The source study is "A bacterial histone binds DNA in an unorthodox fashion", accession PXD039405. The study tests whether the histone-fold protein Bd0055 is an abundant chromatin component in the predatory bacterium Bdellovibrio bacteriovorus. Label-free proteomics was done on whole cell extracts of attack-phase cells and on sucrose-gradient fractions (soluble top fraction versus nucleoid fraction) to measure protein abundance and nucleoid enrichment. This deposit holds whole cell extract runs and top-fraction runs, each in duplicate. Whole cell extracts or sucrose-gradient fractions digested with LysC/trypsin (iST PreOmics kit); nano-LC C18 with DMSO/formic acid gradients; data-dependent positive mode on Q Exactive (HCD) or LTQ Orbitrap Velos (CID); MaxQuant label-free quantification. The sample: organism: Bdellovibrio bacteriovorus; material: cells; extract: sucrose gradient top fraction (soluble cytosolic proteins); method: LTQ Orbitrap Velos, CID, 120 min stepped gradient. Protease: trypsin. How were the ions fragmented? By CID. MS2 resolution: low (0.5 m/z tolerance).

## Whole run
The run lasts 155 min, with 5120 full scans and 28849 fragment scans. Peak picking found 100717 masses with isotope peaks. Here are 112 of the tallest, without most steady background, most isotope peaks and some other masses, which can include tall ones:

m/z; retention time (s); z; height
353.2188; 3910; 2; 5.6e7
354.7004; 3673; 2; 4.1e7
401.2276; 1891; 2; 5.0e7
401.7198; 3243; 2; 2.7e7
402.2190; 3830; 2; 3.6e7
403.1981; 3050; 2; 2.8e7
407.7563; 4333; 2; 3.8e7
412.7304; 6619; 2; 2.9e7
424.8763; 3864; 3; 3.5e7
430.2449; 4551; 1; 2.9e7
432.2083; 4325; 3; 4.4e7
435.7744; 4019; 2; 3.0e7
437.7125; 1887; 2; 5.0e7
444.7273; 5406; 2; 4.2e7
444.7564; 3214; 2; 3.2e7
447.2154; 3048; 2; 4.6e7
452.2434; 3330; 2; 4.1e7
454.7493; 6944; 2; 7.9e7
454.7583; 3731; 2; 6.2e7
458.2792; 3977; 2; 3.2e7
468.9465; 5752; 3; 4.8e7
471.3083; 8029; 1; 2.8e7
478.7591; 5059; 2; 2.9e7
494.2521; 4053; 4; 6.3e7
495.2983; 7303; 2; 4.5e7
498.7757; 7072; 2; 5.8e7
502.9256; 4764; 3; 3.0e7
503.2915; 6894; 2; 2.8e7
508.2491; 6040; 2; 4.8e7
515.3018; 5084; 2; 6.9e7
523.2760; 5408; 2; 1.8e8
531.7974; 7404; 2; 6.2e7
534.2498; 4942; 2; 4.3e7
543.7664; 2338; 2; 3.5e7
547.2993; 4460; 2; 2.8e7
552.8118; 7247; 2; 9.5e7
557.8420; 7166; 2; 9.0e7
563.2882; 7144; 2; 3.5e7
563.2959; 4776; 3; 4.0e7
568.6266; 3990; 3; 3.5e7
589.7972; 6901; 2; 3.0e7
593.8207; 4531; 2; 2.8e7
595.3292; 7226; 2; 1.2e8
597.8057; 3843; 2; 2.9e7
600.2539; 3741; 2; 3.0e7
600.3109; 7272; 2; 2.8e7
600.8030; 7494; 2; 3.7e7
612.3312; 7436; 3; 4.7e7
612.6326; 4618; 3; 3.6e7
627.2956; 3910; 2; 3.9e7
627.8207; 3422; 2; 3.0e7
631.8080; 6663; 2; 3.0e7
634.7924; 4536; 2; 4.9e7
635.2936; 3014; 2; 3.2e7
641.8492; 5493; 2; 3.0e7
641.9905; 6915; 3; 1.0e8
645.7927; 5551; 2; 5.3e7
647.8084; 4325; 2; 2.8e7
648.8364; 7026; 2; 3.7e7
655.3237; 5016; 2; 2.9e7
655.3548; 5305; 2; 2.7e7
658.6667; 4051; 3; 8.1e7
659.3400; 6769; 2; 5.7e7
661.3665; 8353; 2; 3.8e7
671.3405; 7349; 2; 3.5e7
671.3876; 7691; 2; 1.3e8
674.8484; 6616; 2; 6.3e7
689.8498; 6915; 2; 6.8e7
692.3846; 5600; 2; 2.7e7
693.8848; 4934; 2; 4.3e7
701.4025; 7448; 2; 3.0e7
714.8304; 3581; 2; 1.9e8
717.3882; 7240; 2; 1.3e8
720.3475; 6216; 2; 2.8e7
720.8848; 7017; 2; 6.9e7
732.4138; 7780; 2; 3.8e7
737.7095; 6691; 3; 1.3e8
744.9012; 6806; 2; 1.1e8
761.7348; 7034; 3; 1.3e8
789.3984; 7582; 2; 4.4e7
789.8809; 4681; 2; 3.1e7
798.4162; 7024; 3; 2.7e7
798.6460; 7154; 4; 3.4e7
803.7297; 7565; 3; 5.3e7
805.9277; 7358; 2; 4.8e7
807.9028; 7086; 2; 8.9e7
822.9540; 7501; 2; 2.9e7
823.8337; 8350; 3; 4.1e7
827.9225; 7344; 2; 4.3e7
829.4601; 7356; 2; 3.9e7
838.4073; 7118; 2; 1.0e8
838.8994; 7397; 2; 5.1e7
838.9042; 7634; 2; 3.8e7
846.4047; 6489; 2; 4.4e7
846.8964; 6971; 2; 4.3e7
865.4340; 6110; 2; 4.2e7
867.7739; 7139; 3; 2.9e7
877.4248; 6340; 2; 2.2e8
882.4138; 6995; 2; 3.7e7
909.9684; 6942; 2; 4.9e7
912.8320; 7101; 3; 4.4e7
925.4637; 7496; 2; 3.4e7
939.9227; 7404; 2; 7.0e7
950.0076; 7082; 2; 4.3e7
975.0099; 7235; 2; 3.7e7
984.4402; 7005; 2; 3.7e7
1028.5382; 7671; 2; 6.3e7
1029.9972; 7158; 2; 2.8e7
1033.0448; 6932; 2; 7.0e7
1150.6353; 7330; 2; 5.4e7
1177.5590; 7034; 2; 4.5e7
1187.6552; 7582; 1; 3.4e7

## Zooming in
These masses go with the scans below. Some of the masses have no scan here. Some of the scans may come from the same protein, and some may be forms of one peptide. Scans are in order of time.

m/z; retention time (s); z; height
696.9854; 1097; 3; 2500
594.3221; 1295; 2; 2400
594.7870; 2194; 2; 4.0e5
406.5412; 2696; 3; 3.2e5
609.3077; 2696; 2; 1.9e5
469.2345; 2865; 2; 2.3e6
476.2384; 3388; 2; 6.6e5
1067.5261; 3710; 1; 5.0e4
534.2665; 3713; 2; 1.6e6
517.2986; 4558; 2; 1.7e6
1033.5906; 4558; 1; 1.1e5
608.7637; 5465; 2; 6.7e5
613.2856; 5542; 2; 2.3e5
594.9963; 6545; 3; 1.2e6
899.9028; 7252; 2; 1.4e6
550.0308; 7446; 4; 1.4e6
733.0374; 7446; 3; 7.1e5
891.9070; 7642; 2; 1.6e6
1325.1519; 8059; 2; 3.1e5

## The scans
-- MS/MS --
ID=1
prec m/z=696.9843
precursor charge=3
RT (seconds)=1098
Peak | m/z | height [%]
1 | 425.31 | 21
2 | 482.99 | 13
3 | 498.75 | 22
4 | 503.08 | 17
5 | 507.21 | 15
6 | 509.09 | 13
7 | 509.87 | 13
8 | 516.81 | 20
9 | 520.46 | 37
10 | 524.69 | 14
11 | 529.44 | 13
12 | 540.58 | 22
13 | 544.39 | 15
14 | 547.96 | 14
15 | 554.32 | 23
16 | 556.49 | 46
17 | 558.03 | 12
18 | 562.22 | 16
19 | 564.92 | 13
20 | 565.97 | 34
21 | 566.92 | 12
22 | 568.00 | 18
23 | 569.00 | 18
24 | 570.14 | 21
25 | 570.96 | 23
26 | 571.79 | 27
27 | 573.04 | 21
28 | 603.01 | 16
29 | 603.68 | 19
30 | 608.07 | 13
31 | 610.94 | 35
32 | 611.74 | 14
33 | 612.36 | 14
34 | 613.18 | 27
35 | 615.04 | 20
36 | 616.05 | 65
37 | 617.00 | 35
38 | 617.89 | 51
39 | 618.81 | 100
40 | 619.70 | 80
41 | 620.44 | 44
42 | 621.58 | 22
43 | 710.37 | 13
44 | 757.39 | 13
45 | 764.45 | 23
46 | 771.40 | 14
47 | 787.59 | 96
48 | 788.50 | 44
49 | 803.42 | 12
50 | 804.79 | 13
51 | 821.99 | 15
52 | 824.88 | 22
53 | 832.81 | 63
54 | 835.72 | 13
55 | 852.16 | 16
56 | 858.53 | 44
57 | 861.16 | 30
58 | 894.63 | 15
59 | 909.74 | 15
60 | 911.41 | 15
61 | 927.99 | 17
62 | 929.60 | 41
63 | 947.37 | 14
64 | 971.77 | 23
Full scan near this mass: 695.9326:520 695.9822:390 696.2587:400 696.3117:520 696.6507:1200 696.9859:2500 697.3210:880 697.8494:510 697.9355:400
Leading candidate: none found

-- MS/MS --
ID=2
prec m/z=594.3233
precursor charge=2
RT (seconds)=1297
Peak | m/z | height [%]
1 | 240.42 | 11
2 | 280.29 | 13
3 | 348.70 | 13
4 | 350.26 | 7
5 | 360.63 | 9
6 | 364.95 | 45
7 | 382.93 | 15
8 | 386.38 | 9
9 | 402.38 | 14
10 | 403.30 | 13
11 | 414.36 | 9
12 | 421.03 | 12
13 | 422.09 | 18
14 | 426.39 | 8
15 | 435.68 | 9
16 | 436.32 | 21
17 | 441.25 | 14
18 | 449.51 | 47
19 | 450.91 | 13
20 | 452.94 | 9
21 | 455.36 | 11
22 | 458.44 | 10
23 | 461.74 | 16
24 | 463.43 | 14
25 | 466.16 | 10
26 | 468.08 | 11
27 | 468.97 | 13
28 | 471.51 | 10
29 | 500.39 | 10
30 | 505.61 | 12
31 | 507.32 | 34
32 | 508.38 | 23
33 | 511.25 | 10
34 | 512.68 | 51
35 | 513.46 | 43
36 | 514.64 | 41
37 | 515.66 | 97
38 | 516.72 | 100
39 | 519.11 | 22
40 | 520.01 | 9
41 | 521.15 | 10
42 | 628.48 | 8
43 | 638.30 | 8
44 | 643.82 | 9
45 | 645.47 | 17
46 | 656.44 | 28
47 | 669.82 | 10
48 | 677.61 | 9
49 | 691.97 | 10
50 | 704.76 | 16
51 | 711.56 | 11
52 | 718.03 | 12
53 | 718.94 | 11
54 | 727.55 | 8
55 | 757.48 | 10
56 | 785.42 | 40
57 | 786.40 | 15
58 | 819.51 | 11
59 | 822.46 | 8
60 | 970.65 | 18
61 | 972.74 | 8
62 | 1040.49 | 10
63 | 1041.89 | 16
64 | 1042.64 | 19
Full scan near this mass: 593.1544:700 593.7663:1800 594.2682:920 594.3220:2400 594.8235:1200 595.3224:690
Leading candidate: no peptide assigned

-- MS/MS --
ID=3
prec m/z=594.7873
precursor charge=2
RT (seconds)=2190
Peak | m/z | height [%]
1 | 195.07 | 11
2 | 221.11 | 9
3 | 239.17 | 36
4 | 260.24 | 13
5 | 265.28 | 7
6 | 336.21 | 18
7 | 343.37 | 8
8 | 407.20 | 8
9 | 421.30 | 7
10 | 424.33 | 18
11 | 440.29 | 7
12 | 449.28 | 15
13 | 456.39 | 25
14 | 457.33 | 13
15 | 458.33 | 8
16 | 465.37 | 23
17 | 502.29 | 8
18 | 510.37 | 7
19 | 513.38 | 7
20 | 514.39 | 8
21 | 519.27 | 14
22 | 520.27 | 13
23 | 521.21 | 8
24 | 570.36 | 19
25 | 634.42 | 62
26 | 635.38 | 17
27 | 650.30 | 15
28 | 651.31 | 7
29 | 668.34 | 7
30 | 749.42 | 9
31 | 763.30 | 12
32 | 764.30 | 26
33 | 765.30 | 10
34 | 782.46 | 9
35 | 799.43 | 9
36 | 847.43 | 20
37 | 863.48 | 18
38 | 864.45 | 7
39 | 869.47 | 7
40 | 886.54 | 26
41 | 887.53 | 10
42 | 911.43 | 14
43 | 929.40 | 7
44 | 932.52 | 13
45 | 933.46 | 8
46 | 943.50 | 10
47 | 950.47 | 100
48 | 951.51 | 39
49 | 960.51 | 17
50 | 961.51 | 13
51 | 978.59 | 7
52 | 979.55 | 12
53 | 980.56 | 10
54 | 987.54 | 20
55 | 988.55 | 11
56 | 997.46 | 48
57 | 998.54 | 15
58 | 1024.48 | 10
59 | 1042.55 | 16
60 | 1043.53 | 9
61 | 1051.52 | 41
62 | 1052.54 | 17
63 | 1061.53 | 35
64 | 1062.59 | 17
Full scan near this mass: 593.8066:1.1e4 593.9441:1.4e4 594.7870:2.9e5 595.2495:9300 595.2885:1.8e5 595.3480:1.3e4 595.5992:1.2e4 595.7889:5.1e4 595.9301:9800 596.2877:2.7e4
Leading candidate: HTSNDLNM(+15.99)LK [almost certain]
From: DJ-1/PfpI domain-containing protein (ydeA, Q6MH78)
Labelled peaks: b2-H2O at 221.11; b2 at 239.17; y2 at 260.24; y3 at 407.20; b4 at 440.29; b8++ at 465.37; y5 at 634.42; y5 iso1 at 635.38; b6-H2O at 650.30; b6 at 668.34; y6 at 749.42; b7-H2O at 764.30; b7-H2O iso1 at 765.30; b7 at 782.46; y7 at 863.48; y7 iso1 at 864.45; b8-H2O at 911.43; b8 at 929.40; y8-H2O at 932.52; y8 at 950.47; y8 iso1 at 951.51; b9-H2O at 1024.48; b9 at 1042.55; b9 iso1 at 1043.53; y9 at 1051.52; y9 iso1 at 1052.54

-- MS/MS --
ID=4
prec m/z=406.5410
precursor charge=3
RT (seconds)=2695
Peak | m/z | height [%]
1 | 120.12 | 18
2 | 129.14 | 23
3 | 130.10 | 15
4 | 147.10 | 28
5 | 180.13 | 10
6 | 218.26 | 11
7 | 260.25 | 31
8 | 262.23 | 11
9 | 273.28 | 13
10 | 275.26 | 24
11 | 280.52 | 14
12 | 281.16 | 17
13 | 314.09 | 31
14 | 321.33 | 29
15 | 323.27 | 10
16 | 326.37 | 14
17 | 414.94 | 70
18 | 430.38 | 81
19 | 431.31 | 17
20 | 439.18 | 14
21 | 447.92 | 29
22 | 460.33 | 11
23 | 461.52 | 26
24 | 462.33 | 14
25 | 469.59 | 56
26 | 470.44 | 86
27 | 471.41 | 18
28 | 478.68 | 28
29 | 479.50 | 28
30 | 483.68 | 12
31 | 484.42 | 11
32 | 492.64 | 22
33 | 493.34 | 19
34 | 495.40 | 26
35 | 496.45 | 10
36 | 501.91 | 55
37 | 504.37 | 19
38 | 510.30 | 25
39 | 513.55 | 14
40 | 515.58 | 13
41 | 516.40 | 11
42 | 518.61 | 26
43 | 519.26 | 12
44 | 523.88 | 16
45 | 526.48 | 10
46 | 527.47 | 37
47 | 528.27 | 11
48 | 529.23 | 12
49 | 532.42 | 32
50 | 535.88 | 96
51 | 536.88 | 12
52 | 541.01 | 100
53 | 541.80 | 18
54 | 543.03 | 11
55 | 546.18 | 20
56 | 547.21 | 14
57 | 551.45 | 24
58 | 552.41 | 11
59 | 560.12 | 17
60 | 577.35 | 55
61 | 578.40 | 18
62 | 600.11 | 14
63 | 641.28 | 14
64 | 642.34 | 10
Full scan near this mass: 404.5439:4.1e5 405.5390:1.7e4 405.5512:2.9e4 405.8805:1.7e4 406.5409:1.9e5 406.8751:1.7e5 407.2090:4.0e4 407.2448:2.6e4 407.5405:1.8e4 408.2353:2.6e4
Leading candidate: M(+15.99)NQNHFAVLK [almost certain]
From: Uncharacterized protein (Bd2672, Q6MJU6)
Labelled peaks: imm(F) at 120.12; y1 at 147.10; y2 at 260.25; b2 at 262.23; b5++ at 321.33; y7++ at 414.94; y4 or b7++ at 430.38; y9++ at 535.88; y5 at 577.35; y5 iso1 at 578.40; b5 at 641.28

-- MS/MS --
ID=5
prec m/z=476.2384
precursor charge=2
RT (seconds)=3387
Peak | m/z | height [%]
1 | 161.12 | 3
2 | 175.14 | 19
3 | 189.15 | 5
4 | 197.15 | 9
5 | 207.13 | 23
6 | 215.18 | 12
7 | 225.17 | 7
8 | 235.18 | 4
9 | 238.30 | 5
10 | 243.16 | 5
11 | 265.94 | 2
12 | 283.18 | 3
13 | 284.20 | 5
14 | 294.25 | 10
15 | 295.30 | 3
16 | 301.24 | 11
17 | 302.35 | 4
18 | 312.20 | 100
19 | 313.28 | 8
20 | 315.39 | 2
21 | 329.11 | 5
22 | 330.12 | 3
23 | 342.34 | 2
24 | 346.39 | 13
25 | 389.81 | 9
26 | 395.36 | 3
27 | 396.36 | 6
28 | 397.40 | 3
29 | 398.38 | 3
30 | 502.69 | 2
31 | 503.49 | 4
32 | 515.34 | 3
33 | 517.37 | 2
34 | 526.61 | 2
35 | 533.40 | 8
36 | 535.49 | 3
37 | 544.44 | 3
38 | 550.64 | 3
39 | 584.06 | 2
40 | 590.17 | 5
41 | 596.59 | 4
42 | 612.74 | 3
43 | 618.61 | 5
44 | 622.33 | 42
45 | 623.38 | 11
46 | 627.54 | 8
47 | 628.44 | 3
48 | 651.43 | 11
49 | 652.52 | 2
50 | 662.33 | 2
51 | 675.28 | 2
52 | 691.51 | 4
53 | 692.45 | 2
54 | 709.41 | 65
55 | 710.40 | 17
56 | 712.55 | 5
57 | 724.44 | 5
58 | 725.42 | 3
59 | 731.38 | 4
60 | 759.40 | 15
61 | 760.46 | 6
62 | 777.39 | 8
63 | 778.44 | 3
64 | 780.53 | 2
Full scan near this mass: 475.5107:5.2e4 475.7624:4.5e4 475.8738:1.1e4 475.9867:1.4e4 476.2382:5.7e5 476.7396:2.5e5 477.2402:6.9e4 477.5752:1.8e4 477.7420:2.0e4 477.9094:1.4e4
Leading candidate: ELSFYHR [highly likely]
From: Uncharacterized protein (Bd2672, Q6MJU6)
Labelled peaks: y1 at 175.14; a2 at 215.18; b2-H2O at 225.17; b2 at 243.16; y2-H2O at 294.25; y2 at 312.20; y5-H2O++ at 346.39; y4 at 622.33; y4 iso1 at 623.38; y5 at 709.41; y5 iso1 at 710.40; b6-H2O at 759.40; b6-H2O iso1 at 760.46; b6 at 777.39; b6 iso1 at 778.44

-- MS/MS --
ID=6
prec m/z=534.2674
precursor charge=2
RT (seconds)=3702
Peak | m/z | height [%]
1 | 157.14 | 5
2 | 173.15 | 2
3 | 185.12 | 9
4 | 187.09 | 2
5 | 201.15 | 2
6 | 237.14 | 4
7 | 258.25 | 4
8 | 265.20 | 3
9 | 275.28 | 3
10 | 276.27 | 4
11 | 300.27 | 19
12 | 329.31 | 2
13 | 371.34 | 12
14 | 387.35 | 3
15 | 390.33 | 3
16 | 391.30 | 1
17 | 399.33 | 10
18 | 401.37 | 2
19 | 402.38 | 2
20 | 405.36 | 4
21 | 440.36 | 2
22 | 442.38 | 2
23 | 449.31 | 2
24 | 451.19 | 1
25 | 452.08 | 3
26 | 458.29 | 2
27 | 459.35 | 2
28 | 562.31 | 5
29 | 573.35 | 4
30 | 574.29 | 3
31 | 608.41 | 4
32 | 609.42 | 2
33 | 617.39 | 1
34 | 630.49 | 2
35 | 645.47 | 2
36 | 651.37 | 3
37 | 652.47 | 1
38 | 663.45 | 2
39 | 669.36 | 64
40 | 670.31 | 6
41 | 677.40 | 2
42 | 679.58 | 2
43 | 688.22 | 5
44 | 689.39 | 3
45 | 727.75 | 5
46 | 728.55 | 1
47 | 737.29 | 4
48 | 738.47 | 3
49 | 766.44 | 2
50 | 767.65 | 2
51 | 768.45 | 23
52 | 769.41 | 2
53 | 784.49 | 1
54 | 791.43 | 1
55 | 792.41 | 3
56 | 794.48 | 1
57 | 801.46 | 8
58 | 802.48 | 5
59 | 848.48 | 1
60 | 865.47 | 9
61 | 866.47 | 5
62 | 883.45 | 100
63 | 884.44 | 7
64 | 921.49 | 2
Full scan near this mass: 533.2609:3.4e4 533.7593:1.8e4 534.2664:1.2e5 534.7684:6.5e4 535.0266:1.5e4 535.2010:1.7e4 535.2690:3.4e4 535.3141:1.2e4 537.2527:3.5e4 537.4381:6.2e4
Leading candidate: ALDVYTEEK [almost certain]
From: DJ-1/PfpI domain-containing protein (ydeA, Q6MH78)
Labelled peaks: a2 at 157.14; b2 at 185.12; y2-H2O at 258.25; y2 at 276.27; b3 at 300.27; a4 at 371.34; y3-H2O at 387.35; b4 at 399.33; y3 at 405.36; y7++ at 442.38; b5 at 562.31; y5-H2O at 651.37; y5-H2O iso1 at 652.47; b6 at 663.45; y5 at 669.36; y5 iso1 at 670.31; y6 at 768.45; y6 iso1 at 769.41; b7 at 792.41; y7-H2O at 865.47; y7 at 883.45; y7 iso1 at 884.44; b8 at 921.49

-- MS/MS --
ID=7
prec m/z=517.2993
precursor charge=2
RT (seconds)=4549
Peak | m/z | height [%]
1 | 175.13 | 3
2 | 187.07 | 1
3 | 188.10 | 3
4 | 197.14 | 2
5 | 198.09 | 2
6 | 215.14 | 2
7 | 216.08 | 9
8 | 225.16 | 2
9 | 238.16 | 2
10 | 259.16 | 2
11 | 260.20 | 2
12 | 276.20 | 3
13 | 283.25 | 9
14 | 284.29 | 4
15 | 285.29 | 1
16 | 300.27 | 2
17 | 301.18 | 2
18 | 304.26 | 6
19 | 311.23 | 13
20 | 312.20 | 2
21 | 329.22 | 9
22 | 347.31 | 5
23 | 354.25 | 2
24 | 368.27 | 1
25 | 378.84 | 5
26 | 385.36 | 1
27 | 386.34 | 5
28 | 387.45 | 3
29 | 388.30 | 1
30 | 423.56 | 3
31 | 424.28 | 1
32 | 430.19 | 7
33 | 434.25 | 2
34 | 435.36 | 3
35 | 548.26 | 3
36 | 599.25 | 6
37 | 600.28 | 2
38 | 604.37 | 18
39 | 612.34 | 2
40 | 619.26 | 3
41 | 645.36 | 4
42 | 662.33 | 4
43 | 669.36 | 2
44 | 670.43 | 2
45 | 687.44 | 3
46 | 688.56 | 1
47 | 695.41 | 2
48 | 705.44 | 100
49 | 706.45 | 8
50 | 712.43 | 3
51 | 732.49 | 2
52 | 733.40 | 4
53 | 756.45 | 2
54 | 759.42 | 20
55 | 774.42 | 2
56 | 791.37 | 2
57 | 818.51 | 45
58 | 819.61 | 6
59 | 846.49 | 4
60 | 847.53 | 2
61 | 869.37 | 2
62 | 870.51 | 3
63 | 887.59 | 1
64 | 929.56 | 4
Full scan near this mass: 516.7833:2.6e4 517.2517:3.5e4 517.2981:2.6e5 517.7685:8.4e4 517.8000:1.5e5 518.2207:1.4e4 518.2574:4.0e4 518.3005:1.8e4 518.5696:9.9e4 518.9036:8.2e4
Leading candidate: NTITSIGSLK [almost certain]
From: DJ-1/PfpI domain-containing protein (ydeA, Q6MH78)
Labelled peaks: a2 at 188.10; b2 at 216.08; b3-H2O at 311.23; b3 at 329.22; y3 at 347.31; y4-H2O at 386.34; b4 at 430.19; y6 at 604.37; b6-H2O at 612.34; y7 at 705.44; y7 iso1 at 706.45; b8-H2O at 756.45; y8 at 818.51; y8 iso1 at 819.61; b9-NH3 at 870.51

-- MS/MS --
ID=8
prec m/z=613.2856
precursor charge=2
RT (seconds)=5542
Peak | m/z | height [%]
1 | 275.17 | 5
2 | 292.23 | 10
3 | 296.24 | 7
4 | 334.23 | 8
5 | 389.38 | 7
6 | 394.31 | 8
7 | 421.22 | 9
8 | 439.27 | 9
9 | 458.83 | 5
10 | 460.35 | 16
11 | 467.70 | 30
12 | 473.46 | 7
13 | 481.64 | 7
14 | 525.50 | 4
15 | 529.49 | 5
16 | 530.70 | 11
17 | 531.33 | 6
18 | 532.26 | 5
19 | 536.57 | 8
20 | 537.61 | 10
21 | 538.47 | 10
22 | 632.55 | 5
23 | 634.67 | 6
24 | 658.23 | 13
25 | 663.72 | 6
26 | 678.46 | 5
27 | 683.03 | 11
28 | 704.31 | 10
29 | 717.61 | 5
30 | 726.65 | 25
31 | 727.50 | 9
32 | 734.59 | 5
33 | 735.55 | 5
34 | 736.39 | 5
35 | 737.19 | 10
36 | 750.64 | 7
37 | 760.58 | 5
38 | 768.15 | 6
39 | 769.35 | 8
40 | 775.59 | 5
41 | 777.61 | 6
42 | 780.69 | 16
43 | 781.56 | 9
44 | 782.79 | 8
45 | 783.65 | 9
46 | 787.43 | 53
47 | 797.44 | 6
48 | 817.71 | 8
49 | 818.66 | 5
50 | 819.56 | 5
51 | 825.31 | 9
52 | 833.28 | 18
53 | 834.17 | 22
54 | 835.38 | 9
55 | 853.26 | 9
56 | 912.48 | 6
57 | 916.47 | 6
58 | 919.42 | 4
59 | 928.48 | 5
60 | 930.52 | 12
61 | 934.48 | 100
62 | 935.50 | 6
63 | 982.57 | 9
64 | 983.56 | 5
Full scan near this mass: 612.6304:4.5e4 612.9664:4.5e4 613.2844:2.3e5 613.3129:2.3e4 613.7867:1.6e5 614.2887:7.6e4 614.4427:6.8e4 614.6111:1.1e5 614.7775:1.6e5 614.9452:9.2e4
Leading candidate: HGTPPPAEFWS [almost certain]
From: DJ-1/PfpI domain-containing protein (ydeA, Q6MH78)
Labelled peaks: y2 at 292.23; b3 at 296.24; b8++ at 394.31; y3-H2O at 421.22; y3 at 439.27; b9++ at 467.70; b8-H2O at 769.35; b8 at 787.43; y8-H2O at 912.48; b9-H2O at 916.47; y8 at 930.52; b9 at 934.48; b9 iso1 at 935.50

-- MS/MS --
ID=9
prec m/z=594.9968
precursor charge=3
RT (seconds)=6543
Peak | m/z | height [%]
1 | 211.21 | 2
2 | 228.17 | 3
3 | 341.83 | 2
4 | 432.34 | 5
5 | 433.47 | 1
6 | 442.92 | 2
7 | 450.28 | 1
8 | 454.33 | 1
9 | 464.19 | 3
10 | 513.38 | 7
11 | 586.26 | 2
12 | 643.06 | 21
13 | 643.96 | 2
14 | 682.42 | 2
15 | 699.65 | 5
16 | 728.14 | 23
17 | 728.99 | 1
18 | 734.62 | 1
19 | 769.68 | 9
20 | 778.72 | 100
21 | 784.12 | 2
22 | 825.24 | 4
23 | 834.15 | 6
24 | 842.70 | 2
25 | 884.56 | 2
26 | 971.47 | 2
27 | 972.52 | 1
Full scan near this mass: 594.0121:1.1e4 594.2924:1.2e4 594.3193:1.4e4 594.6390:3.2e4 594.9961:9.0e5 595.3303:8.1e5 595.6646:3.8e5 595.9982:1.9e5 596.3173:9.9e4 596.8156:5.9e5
Leading candidate: VQTGLISISSDHISLGR [almost certain]
From: Uncharacterized protein (Bd2672, Q6MJU6)
Labelled peaks: b2 at 228.17; y6++ at 341.83; y4 at 432.34; y4 iso1 at 433.47; y12++ at 643.06; y14++ at 728.14; y15-H2O++ at 769.68; y15++ at 778.72; y16++ at 842.70; y8 at 884.56; y9 at 971.47; y9 iso1 at 972.52

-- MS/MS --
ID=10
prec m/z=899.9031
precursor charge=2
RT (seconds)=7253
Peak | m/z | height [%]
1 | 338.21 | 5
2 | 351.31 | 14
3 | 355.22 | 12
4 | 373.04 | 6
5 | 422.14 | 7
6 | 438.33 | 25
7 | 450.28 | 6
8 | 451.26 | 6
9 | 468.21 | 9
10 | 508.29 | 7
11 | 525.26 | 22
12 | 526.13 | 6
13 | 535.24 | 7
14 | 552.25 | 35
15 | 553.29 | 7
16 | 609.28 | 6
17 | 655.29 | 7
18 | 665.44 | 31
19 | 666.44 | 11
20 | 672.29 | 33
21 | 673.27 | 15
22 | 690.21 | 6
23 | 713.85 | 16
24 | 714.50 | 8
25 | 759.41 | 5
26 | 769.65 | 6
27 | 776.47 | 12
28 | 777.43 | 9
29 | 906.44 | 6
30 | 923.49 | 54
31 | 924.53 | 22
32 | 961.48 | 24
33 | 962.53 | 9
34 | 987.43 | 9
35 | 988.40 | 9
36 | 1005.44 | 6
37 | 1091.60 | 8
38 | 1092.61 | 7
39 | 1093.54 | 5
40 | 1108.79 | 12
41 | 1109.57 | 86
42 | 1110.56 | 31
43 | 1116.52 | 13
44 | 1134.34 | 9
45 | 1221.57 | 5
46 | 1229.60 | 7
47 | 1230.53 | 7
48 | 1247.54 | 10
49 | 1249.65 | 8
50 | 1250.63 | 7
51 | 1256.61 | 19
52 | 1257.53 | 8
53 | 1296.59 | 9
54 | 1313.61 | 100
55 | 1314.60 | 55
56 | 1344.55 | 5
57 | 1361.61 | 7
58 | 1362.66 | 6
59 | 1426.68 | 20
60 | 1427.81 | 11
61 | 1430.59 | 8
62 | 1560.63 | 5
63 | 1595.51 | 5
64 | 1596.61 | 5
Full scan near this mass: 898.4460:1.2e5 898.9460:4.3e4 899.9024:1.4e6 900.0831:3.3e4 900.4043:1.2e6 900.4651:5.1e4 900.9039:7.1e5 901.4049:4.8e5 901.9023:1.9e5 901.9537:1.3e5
Leading candidate: ENELGM(+15.99)WEELNSFGK [almost certain]
From: Uncharacterized protein (Bd2672, Q6MJU6)
Labelled peaks: y3 at 351.31; b3-H2O at 355.22; b3 at 373.04; y4 at 438.33; b4-H2O at 468.21; b5-H2O at 525.26; y5-NH3 at 535.24; y5 at 552.25; y5 iso1 at 553.29; y6 at 665.44; y6 iso1 at 666.44; b6-H2O at 672.29; b6 at 690.21; y12++ at 713.85; y7-H2O at 776.47; y8-NH3 at 906.44; y8 at 923.49; y8 iso1 at 924.53; b8-H2O at 987.43; b8-NH3 at 988.40; b8 at 1005.44; y9-H2O at 1091.60; y9 at 1109.57; y9 iso1 at 1110.56; b9-H2O at 1116.52; b9 at 1134.34; b10-H2O at 1229.60; b10 at 1247.54; y10 at 1256.61; y10 iso1 at 1257.53; y11-NH3 at 1296.59; y11 at 1313.61; y11 iso1 at 1314.60; b11-NH3 at 1344.55; b11 at 1361.61; b11 iso1 at 1362.66; y12 at 1426.68; y12 iso1 at 1427.81; b12-H2O at 1430.59

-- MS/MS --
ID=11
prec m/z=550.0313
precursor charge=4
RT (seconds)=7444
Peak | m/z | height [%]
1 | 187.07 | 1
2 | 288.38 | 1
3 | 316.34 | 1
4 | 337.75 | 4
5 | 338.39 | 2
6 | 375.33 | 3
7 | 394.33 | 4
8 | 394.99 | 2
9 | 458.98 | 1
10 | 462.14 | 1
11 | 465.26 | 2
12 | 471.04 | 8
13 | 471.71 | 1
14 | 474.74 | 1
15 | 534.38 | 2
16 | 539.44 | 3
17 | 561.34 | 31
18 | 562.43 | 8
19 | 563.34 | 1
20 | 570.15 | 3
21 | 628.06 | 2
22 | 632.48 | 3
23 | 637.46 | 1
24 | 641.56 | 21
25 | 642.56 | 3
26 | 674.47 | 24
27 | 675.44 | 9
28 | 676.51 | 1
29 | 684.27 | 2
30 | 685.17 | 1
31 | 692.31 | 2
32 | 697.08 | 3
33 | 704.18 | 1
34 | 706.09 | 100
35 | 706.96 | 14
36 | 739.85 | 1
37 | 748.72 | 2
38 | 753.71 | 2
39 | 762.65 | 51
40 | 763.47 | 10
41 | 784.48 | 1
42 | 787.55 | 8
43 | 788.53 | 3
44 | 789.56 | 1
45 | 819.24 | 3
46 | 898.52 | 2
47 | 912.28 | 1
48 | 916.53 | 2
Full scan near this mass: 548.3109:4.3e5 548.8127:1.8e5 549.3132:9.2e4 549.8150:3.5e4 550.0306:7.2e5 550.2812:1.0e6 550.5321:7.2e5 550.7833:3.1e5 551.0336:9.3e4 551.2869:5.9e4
Leading candidate: FLHGHSTDSLWEILADVEK [highly likely]
From: Uncharacterized protein (Bd2672, Q6MJU6)
Labelled peaks: y6++ at 337.75; y3 at 375.33; y7++ at 394.33; b12+++ at 471.04; b10-H2O++ at 539.44; y5 at 561.34; y5 iso1 at 562.43; b15+++ at 570.15; b11-H2O++ at 632.48; b11++ or b17+++ at 641.56; y6 at 674.47; y6 iso1 at 675.44; y18+++ at 684.27; b12-H2O++ at 697.08; b12++ at 706.09; b13++ at 762.65; y7 at 787.55; y7 iso1 at 788.53; b14++ at 819.24

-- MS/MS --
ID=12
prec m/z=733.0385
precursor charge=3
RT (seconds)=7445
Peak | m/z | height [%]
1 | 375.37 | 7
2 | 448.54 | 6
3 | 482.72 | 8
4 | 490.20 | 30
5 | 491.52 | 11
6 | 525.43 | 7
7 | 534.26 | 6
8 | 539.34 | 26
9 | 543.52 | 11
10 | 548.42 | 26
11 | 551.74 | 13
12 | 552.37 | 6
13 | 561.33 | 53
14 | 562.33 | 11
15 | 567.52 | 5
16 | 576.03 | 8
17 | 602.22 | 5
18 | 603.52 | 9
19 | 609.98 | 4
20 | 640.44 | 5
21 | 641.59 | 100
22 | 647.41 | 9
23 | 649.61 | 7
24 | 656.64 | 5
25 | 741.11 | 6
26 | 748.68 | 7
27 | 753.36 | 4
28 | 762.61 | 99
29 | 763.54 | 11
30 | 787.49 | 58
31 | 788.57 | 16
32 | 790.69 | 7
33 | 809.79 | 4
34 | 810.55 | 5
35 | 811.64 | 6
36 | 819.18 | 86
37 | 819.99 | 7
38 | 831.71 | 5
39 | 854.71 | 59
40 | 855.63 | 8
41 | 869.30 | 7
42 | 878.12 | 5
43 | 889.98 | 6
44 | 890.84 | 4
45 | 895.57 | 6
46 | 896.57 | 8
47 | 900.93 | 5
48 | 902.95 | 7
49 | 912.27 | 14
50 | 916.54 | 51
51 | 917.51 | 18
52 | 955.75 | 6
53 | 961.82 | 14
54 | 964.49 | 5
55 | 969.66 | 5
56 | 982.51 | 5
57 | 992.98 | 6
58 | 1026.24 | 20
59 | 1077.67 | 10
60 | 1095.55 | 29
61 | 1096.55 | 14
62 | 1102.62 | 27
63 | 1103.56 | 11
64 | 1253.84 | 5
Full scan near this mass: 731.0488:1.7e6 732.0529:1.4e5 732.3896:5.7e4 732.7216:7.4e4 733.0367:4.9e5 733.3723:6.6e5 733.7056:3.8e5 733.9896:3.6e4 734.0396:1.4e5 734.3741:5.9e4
The same neutral mass as scan 11, in a different charge state and at about the same time. Recurring here: that scan's b13++, b14++, y3, y5 and y7.
Leading candidate: FLHGHSTDSLWEILADVEK [almost certain]
From: Uncharacterized protein (Bd2672, Q6MJU6)
Labelled peaks: y3 at 375.37; y4 at 490.20; b10-H2O++ at 539.34; b10++ at 548.42; y9++ at 551.74; y5 at 561.33; y5 iso1 at 562.33; b11++ or b17+++ at 641.59; b13++ at 762.61; y7 at 787.49; y7 iso1 at 788.57; b14++ at 819.18; b15++ at 854.71; b8 at 895.57; b16++ at 912.27; y8 at 916.54; y8 iso1 at 917.51; b17++ at 961.82; b9-H2O at 964.49; b9 at 982.51; b18++ at 1026.24; b10 at 1095.55; b10 iso1 at 1096.55; y9 at 1102.62; y9 iso1 at 1103.56

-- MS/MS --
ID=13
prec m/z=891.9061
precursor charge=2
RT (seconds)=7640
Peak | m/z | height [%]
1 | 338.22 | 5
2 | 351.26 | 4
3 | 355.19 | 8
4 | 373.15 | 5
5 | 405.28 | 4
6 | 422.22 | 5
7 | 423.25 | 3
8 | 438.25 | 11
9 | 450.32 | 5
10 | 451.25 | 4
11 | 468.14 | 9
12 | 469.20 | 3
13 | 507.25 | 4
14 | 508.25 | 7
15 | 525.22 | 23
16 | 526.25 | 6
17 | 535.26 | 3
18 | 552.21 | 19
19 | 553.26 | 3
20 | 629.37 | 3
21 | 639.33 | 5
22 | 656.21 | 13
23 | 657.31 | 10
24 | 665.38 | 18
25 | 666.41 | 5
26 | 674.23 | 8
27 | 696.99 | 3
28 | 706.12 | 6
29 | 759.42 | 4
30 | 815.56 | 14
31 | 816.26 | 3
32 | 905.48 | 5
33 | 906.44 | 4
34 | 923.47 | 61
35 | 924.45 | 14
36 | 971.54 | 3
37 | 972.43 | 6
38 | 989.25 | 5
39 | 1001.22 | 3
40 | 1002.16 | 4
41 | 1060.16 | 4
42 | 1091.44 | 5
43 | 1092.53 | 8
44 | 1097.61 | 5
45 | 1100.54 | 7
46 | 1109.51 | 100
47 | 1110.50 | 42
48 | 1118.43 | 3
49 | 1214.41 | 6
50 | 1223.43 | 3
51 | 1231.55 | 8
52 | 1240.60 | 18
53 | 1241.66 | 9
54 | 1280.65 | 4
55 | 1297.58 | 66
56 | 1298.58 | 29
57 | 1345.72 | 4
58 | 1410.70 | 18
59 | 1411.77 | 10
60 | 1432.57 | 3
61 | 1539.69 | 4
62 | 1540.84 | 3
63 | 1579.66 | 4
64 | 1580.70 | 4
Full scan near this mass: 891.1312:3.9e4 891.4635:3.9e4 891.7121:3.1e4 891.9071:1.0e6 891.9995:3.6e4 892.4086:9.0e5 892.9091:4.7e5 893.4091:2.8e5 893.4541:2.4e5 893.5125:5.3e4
Relative to scan 10, the neutral mass is about 15.99 Da lighter. Shared peaks include that scan's b3, y3, y4, y5, y6, y8 and y9. Moved by the same mass: scan 10's b6 to 674.23, b9 to 1118.43, b10 to 1231.55, b11 to 1345.72, y10 to 1240.60.
Leading candidate: ENELGMWEELNSFGK [almost certain]
From: Uncharacterized protein (Bd2672, Q6MJU6)
Labelled peaks: y3 at 351.26; b3-H2O at 355.19; b3 at 373.15; y4 at 438.25; b4-H2O at 468.14; b5-H2O at 525.22; y5-NH3 at 535.26; y5 at 552.21; y5 iso1 at 553.26; b6-H2O at 656.21; y6 at 665.38; y6 iso1 at 666.41; b6 at 674.23; y8-H2O at 905.48; y8 at 923.47; y8 iso1 at 924.45; b8-H2O at 971.54; b8-NH3 at 972.43; y9-H2O at 1091.44; y9-NH3 at 1092.53; b9-H2O at 1100.54; y9 at 1109.51; y9 iso1 at 1110.50; b9 at 1118.43; b10 at 1231.55; y10 at 1240.60; y10 iso1 at 1241.66; y11-NH3 at 1280.65; y11 at 1297.58; y11 iso1 at 1298.58; b11 at 1345.72; y12 at 1410.70; y12 iso1 at 1411.77; b12 at 1432.57; y13 at 1539.69; y13 iso1 at 1540.84; b13 at 1579.66; b13 iso1 at 1580.70

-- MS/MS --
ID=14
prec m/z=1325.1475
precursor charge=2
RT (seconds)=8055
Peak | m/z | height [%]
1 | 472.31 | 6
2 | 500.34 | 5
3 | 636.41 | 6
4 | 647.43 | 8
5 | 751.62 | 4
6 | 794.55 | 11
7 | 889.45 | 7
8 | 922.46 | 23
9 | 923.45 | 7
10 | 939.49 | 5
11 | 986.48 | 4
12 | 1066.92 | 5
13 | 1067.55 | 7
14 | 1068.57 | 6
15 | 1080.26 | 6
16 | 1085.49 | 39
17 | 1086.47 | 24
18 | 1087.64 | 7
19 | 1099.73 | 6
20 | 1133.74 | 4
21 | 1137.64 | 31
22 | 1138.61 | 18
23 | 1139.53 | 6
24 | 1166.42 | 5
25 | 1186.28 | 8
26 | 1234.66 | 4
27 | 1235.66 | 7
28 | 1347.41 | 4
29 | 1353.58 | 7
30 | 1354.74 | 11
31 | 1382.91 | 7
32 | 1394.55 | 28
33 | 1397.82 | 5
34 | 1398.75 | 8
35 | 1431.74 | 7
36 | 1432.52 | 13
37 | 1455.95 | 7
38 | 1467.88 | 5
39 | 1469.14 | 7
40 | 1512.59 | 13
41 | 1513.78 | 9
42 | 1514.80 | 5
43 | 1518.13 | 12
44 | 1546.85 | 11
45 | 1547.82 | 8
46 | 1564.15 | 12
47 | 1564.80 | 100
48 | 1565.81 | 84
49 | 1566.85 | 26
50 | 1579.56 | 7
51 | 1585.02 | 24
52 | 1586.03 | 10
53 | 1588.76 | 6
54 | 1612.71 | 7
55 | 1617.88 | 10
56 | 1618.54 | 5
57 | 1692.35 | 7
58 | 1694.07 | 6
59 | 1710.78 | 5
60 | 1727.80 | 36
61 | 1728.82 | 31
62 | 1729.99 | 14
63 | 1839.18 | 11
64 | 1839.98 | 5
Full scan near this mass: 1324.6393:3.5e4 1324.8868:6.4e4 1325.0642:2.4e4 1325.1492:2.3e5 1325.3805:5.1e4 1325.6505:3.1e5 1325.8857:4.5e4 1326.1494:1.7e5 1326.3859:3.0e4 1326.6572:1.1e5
Leading candidate: not identified

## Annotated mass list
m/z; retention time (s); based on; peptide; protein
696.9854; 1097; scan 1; unassigned; -
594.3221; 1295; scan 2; unassigned; -
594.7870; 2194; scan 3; HTSNDLNM(+15.99)LK; ydeA
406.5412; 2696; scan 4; M(+15.99)NQNHFAVLK; Uncharacterized protein (Q6MJU6)
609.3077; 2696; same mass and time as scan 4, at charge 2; M(+15.99)NQNHFAVLK; Uncharacterized protein (Q6MJU6)
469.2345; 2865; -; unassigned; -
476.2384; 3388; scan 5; ELSFYHR; Uncharacterized protein (Q6MJU6)
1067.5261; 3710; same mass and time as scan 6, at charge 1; ALDVYTEEK; ydeA
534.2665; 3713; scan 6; ALDVYTEEK; ydeA
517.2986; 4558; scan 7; NTITSIGSLK; ydeA
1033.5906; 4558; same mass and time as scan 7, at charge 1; NTITSIGSLK; ydeA
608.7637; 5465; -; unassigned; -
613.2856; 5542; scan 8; HGTPPPAEFWS; ydeA
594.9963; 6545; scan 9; VQTGLISISSDHISLGR; Uncharacterized protein (Q6MJU6)
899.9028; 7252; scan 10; ENELGM(+15.99)WEELNSFGK; Uncharacterized protein (Q6MJU6)
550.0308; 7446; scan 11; FLHGHSTDSLWEILADVEK; Uncharacterized protein (Q6MJU6)
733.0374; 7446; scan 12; FLHGHSTDSLWEILADVEK; Uncharacterized protein (Q6MJU6)
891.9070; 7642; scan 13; ENELGMWEELNSFGK; Uncharacterized protein (Q6MJU6)
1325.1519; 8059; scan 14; unassigned; -

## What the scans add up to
- Scans 3, 6, 7 and 8: 4 peptides of DJ-1/PfpI domain-containing protein (ydeA, Q6MH78). These scans cover residues 43-52, 122-131, 172-180 and 190-200 of its 200 residues.
- Scans 4, 5, 9, 10, 11, 12 and 13: 5 peptides of Uncharacterized protein (Bd2672, Q6MJU6). These scans cover residues 6-15, 55-73, 97-120 and 126-140 of its 198 residues.